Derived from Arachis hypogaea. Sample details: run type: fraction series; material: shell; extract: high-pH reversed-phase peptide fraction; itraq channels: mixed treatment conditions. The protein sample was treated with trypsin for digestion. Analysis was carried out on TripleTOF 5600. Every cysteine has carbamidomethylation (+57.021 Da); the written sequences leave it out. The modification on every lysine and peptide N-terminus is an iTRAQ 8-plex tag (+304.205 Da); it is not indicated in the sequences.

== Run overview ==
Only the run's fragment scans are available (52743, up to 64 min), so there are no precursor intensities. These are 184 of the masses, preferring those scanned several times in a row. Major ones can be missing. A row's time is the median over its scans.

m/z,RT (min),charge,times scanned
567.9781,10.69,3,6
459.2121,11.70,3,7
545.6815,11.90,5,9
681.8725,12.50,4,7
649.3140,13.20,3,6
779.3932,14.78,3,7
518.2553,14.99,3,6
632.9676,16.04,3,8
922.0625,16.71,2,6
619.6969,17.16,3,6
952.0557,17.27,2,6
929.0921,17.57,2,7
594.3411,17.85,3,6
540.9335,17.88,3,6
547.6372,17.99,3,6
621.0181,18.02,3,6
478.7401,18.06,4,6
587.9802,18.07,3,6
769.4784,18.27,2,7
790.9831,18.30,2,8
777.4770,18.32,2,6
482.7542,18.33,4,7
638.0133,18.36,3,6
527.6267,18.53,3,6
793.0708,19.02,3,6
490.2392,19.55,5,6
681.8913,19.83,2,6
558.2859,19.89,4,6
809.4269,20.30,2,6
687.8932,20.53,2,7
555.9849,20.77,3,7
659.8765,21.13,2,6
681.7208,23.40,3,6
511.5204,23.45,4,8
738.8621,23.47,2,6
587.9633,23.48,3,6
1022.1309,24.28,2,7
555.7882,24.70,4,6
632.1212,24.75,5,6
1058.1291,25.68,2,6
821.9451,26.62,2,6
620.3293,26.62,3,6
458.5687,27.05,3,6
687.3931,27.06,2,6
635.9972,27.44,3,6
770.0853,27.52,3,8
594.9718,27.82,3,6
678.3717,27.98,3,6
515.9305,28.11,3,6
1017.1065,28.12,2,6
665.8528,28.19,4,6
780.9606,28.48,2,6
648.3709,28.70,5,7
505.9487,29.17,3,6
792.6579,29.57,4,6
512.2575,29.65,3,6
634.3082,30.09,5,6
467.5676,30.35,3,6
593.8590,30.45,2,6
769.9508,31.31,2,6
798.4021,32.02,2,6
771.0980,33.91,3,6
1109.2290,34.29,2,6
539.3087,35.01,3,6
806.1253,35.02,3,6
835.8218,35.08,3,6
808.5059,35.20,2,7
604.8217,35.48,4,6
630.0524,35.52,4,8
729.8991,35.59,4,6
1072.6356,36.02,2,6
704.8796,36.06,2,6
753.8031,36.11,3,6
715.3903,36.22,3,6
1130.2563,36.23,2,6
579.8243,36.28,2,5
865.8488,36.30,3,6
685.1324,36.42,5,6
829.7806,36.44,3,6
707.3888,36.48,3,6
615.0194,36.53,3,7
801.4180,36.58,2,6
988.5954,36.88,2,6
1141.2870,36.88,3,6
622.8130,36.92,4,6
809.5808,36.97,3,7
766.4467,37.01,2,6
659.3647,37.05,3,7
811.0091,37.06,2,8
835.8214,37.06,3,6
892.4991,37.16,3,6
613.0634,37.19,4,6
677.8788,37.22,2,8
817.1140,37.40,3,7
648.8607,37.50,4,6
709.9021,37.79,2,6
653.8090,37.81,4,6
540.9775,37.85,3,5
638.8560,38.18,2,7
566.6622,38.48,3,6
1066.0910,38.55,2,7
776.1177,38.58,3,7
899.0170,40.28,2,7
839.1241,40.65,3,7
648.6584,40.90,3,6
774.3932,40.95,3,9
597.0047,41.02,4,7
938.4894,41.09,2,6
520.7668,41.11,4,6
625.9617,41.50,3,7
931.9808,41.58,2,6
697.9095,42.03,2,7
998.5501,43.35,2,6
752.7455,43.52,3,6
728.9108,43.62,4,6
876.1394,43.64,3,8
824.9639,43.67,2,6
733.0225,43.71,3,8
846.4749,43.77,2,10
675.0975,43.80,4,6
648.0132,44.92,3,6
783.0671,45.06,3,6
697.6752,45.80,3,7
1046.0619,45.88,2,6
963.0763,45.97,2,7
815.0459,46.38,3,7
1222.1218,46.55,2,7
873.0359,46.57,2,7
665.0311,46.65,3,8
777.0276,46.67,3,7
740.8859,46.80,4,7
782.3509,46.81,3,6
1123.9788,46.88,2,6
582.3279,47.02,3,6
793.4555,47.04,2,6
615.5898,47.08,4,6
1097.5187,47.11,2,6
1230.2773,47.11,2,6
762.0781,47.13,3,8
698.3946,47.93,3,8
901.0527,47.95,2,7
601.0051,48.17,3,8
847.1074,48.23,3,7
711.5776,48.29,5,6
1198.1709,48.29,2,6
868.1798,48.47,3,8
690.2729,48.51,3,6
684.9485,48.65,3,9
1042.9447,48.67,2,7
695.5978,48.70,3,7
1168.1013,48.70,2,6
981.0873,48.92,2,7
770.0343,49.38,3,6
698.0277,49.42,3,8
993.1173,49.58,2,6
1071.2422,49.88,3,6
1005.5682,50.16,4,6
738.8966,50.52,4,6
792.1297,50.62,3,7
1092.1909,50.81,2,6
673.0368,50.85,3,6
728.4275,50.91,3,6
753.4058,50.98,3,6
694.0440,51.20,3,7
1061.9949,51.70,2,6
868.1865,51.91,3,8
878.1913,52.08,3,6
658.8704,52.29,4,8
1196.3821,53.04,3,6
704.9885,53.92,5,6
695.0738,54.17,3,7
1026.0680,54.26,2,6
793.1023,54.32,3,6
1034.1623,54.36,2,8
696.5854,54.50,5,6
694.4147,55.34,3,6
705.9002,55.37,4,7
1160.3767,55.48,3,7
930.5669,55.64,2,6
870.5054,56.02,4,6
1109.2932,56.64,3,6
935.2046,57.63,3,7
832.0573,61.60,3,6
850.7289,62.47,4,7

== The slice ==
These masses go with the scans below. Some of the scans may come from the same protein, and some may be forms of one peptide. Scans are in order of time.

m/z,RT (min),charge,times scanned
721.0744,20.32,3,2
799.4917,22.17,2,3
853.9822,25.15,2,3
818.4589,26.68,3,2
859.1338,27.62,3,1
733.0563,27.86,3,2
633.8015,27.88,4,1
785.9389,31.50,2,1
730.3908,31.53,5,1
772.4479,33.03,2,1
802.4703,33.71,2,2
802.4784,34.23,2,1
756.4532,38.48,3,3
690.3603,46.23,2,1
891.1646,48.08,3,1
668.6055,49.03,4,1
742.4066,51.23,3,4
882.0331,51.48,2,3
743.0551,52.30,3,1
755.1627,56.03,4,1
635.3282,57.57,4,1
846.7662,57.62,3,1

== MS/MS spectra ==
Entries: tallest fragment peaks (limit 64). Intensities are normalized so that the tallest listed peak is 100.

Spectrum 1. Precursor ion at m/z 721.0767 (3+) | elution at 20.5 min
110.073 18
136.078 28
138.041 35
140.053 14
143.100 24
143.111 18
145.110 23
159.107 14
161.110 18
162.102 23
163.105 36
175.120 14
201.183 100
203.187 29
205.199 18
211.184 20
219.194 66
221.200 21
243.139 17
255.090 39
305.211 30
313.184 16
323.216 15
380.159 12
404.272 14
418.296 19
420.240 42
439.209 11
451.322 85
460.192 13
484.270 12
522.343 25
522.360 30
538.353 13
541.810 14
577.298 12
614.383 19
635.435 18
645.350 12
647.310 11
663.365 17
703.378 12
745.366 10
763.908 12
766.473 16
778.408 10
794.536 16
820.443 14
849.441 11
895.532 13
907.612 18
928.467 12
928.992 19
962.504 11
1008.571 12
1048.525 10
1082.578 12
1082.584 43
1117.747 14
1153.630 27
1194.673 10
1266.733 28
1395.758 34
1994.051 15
Possible identities:
1) DKDDAIEMLAK	99%
Peak annotations:
ion	m/z
intact tag	305.211
b1+	420.240
y1+	451.322
y2+	522.360
b4++	541.810
y3+	635.435
int(KDD)	663.365
b8++	763.908
y4+	766.473
b9++	820.443
y5+	895.532
b4+	1082.584
b5+	1153.630
y8+	1194.673
b6+	1266.733
b7+	1395.758

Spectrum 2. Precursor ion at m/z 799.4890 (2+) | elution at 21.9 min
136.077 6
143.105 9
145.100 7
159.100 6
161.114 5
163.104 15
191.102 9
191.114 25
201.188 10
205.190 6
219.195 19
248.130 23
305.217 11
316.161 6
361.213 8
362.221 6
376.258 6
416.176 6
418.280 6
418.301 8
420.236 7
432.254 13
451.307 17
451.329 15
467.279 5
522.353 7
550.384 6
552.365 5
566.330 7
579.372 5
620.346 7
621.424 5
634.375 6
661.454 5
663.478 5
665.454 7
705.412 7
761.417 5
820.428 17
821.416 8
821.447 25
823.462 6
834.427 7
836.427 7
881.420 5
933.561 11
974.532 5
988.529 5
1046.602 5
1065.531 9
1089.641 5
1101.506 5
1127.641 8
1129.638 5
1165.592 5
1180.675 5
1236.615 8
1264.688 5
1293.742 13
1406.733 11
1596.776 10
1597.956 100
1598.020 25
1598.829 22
Possible identities:
1) LSEAEVLTK	90%
Peak annotations:
ion	m/z
b1+	418.301
y2+	552.365
b3+	634.375
y3+	665.454
b4+	705.412
b7+	1046.602
b8-H2O+	1129.638
y8+	1180.675

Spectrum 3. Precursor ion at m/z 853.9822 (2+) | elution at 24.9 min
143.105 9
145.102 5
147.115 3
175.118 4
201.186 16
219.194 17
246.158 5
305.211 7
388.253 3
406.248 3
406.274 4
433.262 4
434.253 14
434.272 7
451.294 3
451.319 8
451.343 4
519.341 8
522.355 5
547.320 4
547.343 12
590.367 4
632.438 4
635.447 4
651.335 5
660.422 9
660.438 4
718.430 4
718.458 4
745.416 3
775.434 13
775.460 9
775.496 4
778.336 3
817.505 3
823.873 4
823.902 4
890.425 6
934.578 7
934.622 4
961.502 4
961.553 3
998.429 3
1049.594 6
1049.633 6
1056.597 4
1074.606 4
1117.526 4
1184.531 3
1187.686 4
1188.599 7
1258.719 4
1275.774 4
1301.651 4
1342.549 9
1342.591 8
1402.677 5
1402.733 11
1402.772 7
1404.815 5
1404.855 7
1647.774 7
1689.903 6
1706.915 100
Possible identities:
1) TLAQVIGSEEEAR	90%
Peak annotations:
ion	m/z
y1+	175.118
y2+	246.158
intact tag	305.211
b2+	519.341
y12++	651.335
b4+	718.430
b5+	817.505
y8+	890.425
y11+	1188.599
y12+	1301.651
precursor+	1706.915

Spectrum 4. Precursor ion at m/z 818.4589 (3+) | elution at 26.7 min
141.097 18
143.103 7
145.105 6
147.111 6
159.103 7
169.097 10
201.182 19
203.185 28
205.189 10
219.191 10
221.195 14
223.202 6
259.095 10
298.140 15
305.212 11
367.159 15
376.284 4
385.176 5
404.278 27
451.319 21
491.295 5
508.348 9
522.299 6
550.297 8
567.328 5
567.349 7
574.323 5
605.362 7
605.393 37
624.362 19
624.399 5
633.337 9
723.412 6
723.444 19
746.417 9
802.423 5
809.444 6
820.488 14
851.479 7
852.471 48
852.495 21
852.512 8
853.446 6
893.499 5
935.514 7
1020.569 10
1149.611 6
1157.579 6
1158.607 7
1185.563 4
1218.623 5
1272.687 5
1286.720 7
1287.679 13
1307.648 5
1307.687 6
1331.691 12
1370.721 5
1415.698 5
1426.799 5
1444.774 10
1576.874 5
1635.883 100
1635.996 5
Possible identities:
1) VYGVEPAESAVLNGGTPGK	99%
Peak annotations:
ion	m/z
int(EPA)	298.140
intact tag	305.212
a1+	376.284
int(PAES)	385.176
b1+	404.278
y1+	451.319
y2+	508.348
b2+	567.349
y3+	605.393
b3+	624.362
b4+	723.444
y6+	820.488
b5+	852.471
y17-NH3++	935.514
b7+	1020.569
b8+	1149.611
b9-H2O+	1218.623
y11-H2O+	1286.720
b10+	1307.687

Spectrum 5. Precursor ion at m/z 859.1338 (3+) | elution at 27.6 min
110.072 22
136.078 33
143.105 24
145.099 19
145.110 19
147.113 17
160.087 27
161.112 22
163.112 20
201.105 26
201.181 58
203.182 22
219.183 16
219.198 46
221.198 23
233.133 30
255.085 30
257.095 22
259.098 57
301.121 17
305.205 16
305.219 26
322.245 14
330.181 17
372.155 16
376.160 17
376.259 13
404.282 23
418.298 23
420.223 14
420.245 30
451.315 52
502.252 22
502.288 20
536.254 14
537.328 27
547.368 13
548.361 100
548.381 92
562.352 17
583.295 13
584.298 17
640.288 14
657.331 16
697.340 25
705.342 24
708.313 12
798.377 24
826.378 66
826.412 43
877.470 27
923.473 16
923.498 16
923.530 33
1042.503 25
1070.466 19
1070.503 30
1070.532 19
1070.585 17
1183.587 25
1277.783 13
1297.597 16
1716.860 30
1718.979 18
Possible identities:
1) DYGGEPFINGQAVPYDPK	99%
Peak annotations:
ion	m/z
immonium Y	136.078
b1+	420.245
y1+	451.315
y2+	548.361
b2+	583.295
int(PFINGQ)	657.331
b4+	697.340
b5+	826.378
y5+	923.498
a7+	1042.503
b7+	1070.503
b8+	1183.587

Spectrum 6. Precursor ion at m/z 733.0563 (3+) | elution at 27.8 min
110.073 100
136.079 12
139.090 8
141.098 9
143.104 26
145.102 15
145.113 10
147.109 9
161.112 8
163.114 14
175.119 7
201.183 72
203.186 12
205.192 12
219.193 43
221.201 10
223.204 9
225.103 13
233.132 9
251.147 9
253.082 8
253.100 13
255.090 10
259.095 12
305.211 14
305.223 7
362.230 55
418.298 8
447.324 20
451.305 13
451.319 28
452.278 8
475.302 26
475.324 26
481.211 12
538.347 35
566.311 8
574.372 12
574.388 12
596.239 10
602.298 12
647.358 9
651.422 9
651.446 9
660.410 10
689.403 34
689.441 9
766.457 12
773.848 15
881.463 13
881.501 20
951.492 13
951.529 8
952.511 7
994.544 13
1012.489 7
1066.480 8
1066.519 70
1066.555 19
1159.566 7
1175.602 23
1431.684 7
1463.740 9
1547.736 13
Possible identities:
1) GIVDFDDHLDDISK	99%
Peak annotations:
ion	m/z
immonium H	110.073
int(HL)	251.147
intact tag	305.211
b1+	362.230
a2+	447.324
y1+	451.319
b2+	475.324
y2+	538.347
y7++	566.311
b3+	574.388
b8++	602.298
y3+	651.422
b4+	689.403
y4+	766.457
b11++	773.848
y5+	881.501
b6+	951.492
y6+	994.544
b7+	1066.519
b10+	1431.684

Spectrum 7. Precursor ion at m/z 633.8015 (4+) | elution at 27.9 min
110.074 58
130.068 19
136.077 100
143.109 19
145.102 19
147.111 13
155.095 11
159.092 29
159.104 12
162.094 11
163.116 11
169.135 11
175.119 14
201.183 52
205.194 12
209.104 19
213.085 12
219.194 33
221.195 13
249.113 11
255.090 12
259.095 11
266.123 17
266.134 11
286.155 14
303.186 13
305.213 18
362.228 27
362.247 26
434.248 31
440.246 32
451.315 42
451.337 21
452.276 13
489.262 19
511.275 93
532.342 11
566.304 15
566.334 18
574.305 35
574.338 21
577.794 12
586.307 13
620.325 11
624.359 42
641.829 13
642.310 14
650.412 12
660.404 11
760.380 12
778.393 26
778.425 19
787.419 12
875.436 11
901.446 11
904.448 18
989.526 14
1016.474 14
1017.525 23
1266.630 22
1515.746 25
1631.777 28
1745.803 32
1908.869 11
Possible identities:
1) GPDWSGLHQYADNYLAHQR	99%
Peak annotations:
ion	m/z
immonium H	110.074
immonium Y	136.077
immonium W	159.092
y1+	175.119
int(AH)	209.104
int(PD)	213.085
int(HQ)	266.123
y2-NH3+	286.155
intact tag	305.213
b1+	362.228
y4+	511.275
b3+	574.305
b8++	577.794
y5+	624.359
b9++	641.829
b4+	760.380
y6+	787.419
y7+	901.446
b6+	904.448
a7+	989.526
y8+	1016.474
b7+	1017.525
b12+	1631.777
b13+	1745.803
b14+	1908.869

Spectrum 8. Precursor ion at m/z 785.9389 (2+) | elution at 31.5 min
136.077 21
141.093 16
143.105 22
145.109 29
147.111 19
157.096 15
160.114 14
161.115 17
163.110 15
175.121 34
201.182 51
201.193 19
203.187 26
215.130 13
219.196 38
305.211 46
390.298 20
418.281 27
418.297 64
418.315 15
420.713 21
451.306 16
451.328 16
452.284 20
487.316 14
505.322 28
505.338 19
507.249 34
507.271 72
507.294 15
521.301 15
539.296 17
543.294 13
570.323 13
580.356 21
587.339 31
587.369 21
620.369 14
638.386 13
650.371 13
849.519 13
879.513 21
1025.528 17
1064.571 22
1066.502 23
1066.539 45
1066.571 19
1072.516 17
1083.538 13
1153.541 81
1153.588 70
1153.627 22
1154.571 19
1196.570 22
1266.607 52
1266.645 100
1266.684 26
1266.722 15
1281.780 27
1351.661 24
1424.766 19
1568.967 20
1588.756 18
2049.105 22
Possible identities:
1) ISPISFDQGFR	90%
Peak annotations:
ion	m/z
y1+	175.121
a1+	390.298
b1+	418.297
b2-H2O+	487.316
b2+	505.322
y4+	507.271
y9+	1066.539
y10+	1153.541

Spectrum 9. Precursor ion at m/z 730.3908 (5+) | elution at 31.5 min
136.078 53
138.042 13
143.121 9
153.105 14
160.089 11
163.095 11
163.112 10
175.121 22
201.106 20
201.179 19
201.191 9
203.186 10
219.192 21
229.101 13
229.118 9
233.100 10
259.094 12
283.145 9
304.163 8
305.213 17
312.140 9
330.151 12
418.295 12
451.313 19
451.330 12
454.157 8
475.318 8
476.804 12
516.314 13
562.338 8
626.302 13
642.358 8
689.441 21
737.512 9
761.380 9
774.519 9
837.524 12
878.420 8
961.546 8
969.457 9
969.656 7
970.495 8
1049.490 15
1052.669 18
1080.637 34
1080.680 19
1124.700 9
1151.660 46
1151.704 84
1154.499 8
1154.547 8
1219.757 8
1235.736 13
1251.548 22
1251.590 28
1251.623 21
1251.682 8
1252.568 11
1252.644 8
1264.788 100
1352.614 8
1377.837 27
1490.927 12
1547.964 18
Possible identities:
1) KTNQALIIGIYDELM[+15.9949]TPGQCNM[+15.9949]IVER	70%
2) KTNQALIIGIYDELM[+15.9949]TP[+15.9949]GQCNMIVER	15%
Peak annotations for the first candidate:
ion	m/z
immonium Y	136.078
y1+	175.121
y2+	304.163
intact tag	305.213
b3++	476.804
y4+	516.314
b7++	689.441
b1+	737.512
b12-NH3++	961.546
a4+	1052.669
b4+	1080.680
b5+	1151.704
b6+	1264.788
b8+	1490.927
b9+	1547.964

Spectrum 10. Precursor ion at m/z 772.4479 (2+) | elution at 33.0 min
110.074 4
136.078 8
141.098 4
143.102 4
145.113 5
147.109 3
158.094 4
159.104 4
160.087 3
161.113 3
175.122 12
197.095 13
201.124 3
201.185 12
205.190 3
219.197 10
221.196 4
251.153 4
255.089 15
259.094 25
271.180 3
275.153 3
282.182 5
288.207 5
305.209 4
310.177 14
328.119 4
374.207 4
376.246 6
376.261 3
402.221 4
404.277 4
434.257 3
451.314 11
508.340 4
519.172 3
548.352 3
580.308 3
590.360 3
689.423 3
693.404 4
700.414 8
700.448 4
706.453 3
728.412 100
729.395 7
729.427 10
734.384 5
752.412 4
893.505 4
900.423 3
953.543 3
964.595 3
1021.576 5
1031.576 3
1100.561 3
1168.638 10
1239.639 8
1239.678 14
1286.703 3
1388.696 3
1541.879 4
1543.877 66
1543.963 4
Possible identities:
1) AFQTVIYLER	90%
Peak annotations:
ion	m/z
immonium Y	136.078
y1-NH3+	158.094
y1+	175.122
b1+	376.246
y4+	580.308
y5+	693.404
b4+	752.412
y7+	893.505
b6+	964.595
y8+	1021.576
y9+	1168.638
precursor+	1543.877

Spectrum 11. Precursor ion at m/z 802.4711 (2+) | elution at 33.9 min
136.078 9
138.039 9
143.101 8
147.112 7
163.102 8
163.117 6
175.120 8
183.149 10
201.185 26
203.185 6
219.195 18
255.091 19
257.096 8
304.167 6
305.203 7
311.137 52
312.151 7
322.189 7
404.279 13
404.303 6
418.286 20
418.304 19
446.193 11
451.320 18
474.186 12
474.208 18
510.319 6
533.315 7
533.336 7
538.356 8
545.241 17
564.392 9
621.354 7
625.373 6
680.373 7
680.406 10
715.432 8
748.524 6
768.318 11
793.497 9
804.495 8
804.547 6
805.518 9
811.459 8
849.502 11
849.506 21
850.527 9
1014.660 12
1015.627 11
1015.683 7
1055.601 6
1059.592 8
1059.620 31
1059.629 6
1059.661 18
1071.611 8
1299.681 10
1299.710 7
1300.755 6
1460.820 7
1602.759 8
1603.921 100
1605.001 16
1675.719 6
Possible identities:
1) VEFLWSSK	90%
Peak annotations:
ion	m/z
b1+	404.279
y1+	451.320
b2+	533.315
y2+	538.356
y3+	625.373
y4+	811.459
y6+	1071.611
precursor+	1603.921

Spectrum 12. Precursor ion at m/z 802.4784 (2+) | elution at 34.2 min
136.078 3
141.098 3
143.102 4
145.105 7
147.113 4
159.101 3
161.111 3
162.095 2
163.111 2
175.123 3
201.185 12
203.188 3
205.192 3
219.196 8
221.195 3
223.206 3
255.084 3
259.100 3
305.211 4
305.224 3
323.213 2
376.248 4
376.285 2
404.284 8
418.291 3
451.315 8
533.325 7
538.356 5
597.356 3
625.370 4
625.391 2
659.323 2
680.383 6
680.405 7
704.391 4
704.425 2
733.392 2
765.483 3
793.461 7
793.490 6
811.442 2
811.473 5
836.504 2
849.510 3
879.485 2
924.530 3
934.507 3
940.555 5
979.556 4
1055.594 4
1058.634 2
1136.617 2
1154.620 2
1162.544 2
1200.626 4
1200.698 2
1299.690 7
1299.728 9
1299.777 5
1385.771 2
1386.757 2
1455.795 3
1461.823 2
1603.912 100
Same precursor as scan 11 and at about the same time. Recurring here: scan 11's b1+, b2+, y1+, y2+ and y4+.
Possible identities:
1) VEFLWSSK	99%
Peak annotations:
ion	m/z
a1+	376.285
b1+	404.284
y1+	451.315
b2+	533.325
y2+	538.356
y3+	625.391
b3+	680.383
a4+	765.483
precursor-H2O++	793.461
b4+	793.490
y4+	811.473
y5+	924.530
b5+	979.556

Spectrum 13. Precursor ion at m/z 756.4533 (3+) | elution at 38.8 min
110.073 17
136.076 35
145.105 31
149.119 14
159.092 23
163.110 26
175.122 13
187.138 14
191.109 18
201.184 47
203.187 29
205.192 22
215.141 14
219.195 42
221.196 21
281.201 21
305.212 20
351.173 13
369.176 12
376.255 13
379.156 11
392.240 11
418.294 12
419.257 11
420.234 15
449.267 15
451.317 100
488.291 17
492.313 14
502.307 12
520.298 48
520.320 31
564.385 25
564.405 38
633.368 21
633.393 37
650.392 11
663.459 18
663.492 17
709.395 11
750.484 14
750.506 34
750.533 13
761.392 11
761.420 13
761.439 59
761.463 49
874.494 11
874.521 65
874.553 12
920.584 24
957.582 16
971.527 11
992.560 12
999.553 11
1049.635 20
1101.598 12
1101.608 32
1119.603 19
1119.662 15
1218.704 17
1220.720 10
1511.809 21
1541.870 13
Possible identities:
1) SGALQLTSGVEGLSVLK	99%
Peak annotations:
ion	m/z
intact tag	305.212
b1+	392.240
b2+	449.267
y1+	451.317
a3+	492.313
b3+	520.298
y2+	564.405
b4+	633.393
y3+	663.459
y4+	750.506
b5+	761.439
b6+	874.521
b7-H2O+	957.582
y7+	1049.635
b9-H2O+	1101.608
b9+	1119.603
b10+	1218.704

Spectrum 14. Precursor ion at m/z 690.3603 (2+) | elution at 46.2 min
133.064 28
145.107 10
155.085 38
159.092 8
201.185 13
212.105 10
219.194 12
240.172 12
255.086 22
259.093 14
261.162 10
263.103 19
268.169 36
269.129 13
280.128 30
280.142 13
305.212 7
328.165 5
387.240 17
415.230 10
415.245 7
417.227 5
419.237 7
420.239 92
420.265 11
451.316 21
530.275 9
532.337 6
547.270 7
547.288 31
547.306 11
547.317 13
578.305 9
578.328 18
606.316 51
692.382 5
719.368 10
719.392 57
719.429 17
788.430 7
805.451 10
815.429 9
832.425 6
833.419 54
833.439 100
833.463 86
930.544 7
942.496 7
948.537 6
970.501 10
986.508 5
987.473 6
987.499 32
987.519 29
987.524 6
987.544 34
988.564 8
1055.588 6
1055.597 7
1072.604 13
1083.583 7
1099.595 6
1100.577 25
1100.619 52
Possible identities:
1) DWLNPGLFN	99%
Peak annotations:
ion	m/z
immonium W	159.092
int(NP)	212.105
y2-NH3+	263.103
y2+	280.128
intact tag	305.212
int(PGLF)	415.230
b1+	420.239
y5+	547.288
a2+	578.328
b2+	606.316
b3+	719.392
a4+	805.451
b4-H2O+	815.429
b4+	833.439
b6-NH3+	970.501
b6+	987.519
a7+	1072.604
b7-NH3+	1083.583
b7+	1100.619

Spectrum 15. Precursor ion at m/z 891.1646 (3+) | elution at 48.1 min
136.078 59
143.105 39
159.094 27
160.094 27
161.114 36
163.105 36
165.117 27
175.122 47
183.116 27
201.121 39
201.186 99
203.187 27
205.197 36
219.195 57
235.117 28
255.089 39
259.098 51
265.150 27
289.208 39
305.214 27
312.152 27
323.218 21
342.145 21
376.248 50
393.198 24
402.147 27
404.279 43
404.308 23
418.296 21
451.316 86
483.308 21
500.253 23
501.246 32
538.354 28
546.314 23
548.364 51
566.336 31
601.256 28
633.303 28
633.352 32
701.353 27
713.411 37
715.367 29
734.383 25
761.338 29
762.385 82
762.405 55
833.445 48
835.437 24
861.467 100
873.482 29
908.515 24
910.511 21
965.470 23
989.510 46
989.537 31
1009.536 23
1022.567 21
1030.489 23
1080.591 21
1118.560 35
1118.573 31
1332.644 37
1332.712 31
Possible identities:
1) AAGEEVQEVDIISAIEFDK	99%
Peak annotations:
ion	m/z
intact tag	305.214
b1+	376.248
y1+	451.316
y2+	566.336
b4+	633.352
y3+	713.411
b5+	762.385
y12-NH3++	833.445
b6+	861.467
b7+	989.510
y6-NH3+	1009.536
b8+	1118.560
b10+	1332.644

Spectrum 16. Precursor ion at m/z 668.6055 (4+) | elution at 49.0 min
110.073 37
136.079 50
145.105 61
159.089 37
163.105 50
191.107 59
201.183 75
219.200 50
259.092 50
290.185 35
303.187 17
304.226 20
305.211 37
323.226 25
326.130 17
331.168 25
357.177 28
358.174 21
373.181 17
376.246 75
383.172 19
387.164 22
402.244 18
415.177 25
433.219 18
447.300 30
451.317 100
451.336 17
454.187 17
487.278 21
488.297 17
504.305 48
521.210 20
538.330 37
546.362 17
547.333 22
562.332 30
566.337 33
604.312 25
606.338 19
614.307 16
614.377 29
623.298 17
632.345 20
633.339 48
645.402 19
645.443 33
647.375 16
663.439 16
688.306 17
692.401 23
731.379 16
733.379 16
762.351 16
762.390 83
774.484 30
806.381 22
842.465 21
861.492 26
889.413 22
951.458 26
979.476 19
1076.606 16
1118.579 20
Same neutral mass as scan 15, at another charge. Shared peaks include scan 15's b1+, b4+, b5+, b8+, y1+ and y2+.
Possible identities:
1) AAGEEVQEVDIISAIEFDK	90%
Peak annotations:
ion	m/z
intact tag	305.211
int(EVQ)	357.177
b1+	376.246
int(GEEV)	415.177
y1+	451.317
b3+	504.305
y2+	566.337
b4+	633.339
b5+	762.390
y4+	842.465
b8+	1118.579

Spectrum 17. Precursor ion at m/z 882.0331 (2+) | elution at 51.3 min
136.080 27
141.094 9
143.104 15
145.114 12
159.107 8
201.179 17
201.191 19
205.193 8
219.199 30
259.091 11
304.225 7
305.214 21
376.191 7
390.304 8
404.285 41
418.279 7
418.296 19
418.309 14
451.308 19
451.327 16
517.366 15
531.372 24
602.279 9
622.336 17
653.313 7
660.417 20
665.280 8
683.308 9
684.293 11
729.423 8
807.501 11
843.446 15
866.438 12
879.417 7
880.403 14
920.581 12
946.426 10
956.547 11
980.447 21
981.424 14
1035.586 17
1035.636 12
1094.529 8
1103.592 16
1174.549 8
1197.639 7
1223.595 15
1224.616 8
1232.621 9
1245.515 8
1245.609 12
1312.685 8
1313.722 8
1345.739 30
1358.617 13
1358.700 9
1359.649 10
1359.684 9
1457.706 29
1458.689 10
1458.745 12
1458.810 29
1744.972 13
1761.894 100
Possible identities:
1) ILEFLDYNK	99%
Peak annotations:
ion	m/z
a1+	390.304
b1+	418.296
y1+	451.327
b2+	531.372
b3+	660.417
b4+	807.501
y4+	843.446
b5+	920.581
y5+	956.547
b6+	1035.586
y6+	1103.592
b8+	1312.685
y8+	1345.739

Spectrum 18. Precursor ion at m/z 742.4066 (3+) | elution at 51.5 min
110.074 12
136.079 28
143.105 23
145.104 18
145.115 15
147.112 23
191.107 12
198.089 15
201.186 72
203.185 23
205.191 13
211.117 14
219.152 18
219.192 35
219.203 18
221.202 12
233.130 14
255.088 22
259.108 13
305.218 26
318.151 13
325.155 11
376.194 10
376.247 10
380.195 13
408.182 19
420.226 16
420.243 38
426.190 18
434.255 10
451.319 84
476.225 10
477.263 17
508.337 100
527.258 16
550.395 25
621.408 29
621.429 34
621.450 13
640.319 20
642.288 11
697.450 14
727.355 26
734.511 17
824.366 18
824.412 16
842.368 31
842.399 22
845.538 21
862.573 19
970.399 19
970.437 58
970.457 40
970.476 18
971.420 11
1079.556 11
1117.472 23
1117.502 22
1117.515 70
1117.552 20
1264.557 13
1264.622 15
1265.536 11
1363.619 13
Possible identities:
1) N[+0.9840]GYSDQFFVQLLGK	99%
Peak annotations:
ion	m/z
immonium Y	136.079
b1+	420.243
y1+	451.319
b2+	477.263
y2+	508.337
y3+	621.429
b3+	640.319
b4+	727.355
y4+	734.511
b5-H2O+	824.366
b5+	842.368
y5-NH3+	845.538
y5+	862.573
b6+	970.437
b7+	1117.515
b8+	1264.557

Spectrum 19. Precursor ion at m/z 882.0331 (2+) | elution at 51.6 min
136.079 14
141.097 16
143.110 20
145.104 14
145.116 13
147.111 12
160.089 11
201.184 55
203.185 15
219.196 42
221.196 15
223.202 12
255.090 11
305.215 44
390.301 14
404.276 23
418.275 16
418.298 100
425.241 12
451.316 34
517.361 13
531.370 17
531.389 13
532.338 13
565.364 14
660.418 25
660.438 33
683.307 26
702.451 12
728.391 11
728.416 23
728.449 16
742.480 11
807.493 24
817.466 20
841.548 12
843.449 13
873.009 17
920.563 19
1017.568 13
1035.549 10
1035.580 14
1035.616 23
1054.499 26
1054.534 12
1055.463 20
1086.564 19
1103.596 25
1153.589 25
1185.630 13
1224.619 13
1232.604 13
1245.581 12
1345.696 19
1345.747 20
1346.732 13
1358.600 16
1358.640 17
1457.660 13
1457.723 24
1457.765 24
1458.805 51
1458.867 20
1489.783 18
The same precursor as scan 17 and at about the same time. The peaks in common include scan 17's b1+, b3+, b4+, b5+, y1+, y4+, y6+ and y8+.
Possible identities:
1) ILEFLDYNK	99%
Peak annotations:
ion	m/z
immonium Y	136.079
a1+	390.301
b1+	418.298
y1+	451.316
b2+	531.389
y2+	565.364
b3+	660.418
y3+	728.416
b4+	807.493
y4+	843.449
precursor-H2O++	873.009
b5+	920.563
b6+	1035.616
y6-NH3+	1086.564
y6+	1103.596
y8+	1345.747

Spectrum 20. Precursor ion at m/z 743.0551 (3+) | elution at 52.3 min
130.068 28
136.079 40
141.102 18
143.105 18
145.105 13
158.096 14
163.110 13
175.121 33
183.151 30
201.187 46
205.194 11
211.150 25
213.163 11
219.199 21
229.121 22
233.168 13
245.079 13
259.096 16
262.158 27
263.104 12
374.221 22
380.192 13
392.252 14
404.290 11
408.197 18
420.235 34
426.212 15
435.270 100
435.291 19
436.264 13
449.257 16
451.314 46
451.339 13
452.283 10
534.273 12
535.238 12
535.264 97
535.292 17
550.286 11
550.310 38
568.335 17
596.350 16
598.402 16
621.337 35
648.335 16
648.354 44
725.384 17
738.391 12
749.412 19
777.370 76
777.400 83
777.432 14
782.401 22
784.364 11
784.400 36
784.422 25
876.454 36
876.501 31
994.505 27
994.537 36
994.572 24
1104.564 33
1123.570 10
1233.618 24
Possible identities:
1) DDIEVLDEPLYAN[+0.9840]FLR	98%
Peak annotations:
ion	m/z
immonium Y	136.079
y1+	175.121
int(DE)	245.079
int(N[+0.9840]F)	263.104
a1+	392.252
b1+	420.235
y3+	435.270
b2+	535.264
y5+	621.337
b3+	648.354
b4+	777.400
y6+	784.400
b5+	876.454
y8+	994.537
b7+	1104.564
y9+	1123.570
b8+	1233.618

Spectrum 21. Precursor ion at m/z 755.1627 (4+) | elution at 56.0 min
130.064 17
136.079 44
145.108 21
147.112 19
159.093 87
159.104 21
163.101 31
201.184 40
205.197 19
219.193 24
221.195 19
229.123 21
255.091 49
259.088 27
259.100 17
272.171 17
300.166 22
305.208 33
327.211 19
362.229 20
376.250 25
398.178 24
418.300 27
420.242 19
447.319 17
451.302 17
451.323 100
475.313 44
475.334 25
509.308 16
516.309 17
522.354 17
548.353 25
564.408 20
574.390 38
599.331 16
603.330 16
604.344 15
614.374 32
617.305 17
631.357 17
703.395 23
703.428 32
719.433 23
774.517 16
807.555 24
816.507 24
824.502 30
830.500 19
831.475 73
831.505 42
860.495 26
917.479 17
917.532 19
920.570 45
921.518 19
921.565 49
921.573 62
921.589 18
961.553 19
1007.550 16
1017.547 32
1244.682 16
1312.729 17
Possible identities:
1) GLVEQWVEVEAYNFQPPIYK	90%
Peak annotations:
ion	m/z
immonium W	159.093
intact tag	305.208
b1+	362.229
a2+	447.319
y1+	451.323
b2+	475.313
b3+	574.390
y2+	614.374
b4+	703.428
y4+	824.502
b5+	831.475
y5+	921.573
b6+	1017.547

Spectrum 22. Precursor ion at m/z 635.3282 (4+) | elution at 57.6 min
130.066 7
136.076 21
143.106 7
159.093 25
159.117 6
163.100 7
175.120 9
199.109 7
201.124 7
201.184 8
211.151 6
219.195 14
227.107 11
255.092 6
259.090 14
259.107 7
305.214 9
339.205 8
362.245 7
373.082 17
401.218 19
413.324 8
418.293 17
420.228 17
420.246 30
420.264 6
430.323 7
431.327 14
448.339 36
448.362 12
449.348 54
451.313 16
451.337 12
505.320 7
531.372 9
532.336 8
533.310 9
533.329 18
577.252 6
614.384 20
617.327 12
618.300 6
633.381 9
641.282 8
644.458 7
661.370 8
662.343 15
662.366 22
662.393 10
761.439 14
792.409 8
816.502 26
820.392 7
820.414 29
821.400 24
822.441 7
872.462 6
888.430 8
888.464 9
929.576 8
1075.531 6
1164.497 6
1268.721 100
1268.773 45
Possible identities:
1) GLGEMMPLQLWETTMDPER	55%
2) DANLRMHMRGHGDEYK	10%
Peak annotations for the first candidate:
ion	m/z
immonium W	159.093
y1+	175.120
intact tag	305.214
y3+	401.218
b3+	532.336
a4+	633.381
b4+	661.370
b5+	792.409
y9+	1164.497

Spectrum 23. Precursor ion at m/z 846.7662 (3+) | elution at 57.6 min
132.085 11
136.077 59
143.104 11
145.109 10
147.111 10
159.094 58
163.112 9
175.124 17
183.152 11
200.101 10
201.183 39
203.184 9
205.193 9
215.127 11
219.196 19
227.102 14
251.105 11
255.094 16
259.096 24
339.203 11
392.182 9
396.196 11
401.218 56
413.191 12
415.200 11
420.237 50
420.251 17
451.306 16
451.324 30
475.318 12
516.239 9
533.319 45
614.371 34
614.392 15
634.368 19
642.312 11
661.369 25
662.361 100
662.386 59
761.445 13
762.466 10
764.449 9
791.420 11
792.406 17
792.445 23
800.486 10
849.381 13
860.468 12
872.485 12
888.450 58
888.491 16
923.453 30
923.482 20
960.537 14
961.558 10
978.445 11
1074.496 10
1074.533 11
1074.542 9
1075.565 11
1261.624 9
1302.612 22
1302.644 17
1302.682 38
Possible identities:
1) GLGEMMPLQLWETTMDPER	90%
Peak annotations:
ion	m/z
immonium W	159.094
y3+	401.218
b2+	475.318
y4+	516.239
b4+	661.369
y7+	849.381
b6+	923.453

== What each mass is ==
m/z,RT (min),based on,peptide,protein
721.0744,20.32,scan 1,DKDDAIEMLAK,DNA gyrase subunit B (A0A445CM04)
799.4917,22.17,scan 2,LSEAEVLTK,protein disulfide-isomerase (A0A444Y916)
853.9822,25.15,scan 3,TLAQVIGSEEEAR,MORF/ORRM1/DAG-like MORF domain-containing protein (A0A445CIC1)
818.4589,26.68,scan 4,VYGVEPAESAVLNGGTPGK,Cysteine synthase (A0A444XM16)
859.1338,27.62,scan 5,DYGGEPFINGQAVPYDPK,MORF/ORRM1/DAG-like MORF domain-containing protein (A0A445CIC1)
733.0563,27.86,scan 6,GIVDFDDHLDDISK,MPN domain-containing protein (A0A445C2Z7)
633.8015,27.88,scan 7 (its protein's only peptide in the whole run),GPDWSGLHQYADNYLAHQR,Asparagine synthetase [glutamine-hydrolyzing] (A0A445AMR3) (rests on one peptide)
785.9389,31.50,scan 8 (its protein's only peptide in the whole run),ISPISFDQGFR,Xyloglucan endotransglucosylase/hydrolase (A0A445AA56) (rests on one peptide)
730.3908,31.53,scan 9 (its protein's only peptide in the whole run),KTNQALIIGIYDELM[+15.9949]TPGQCNM[+15.9949]IVER (site uncertain),Profilin (A0A444YVA5) (rests on one peptide)
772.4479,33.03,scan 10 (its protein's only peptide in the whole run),AFQTVIYLER,PARP-type domain-containing protein (A0A445A3N7) (rests on one peptide)
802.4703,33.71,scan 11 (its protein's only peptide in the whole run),VEFLWSSK,tyrosine--tRNA ligase (A0A445E7G1) (rests on one peptide)
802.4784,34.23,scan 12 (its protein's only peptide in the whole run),VEFLWSSK,tyrosine--tRNA ligase (A0A445E7G1) (rests on one peptide)
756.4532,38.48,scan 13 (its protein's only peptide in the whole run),SGALQLTSGVEGLSVLK,Uricase (A0A445EB85) (rests on one peptide)
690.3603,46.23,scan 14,DWLNPGLFN,MPN domain-containing protein (A0A445C2Z7)
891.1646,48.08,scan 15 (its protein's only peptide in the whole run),AAGEEVQEVDIISAIEFDK,Serine/threonine-protein phosphatase 2A 55 kDa regulatory subunit B (A0A444XD35) (rests on one peptide)
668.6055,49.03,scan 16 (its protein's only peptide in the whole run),AAGEEVQEVDIISAIEFDK,Serine/threonine-protein phosphatase 2A 55 kDa regulatory subunit B (A0A444XD35) (rests on one peptide)
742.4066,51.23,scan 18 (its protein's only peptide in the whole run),N[+0.9840]GYSDQFFVQLLGK,Basic secretory protease (A0A444XWF7) (rests on one peptide)
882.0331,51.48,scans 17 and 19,ILEFLDYNK,protein disulfide-isomerase (A0A444Y916)
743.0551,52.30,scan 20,DDIEVLDEPLYAN[+0.9840]FLR,FAM86 N-terminal domain-containing protein (A0A445CNL7)
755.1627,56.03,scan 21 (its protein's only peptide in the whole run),GLVEQWVEVEAYNFQPPIYK,glutathione transferase (A0A445BA28) (rests on one peptide)
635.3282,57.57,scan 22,GLGEMMPLQLWETTMDPER (uncertain),"DNA gyrase subunit B (A0A445CM04), if the peptide is right"
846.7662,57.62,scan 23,GLGEMMPLQLWETTMDPER,DNA gyrase subunit B (A0A445CM04)

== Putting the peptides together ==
- Scans 1 and 23: 2 peptides of DNA gyrase subunit B (Ahy_A06g026900, A0A445CM04). These scans cover residues 502-512 and 1258-1276 of its 1323 residues. Scan 22 may belong here too.
- Scans 2, 17 and 19: 2 peptides of protein disulfide-isomerase (Ahy_A07g037335, A0A444Y916). These scans cover residues 71-79 and 285-293 of its 541 residues.
- Scans 3 and 5: 2 peptides of MORF/ORRM1/DAG-like MORF domain-containing protein (Ahy_A07g037277, A0A445CIC1). These scans cover residues 125-137 and 184-201 of its 441 residues.
- Scans 6 and 14: 2 peptides of MPN domain-containing protein (Ahy_A07g031131, A0A445C2Z7). These scans cover residues 187-209 of its 209 residues.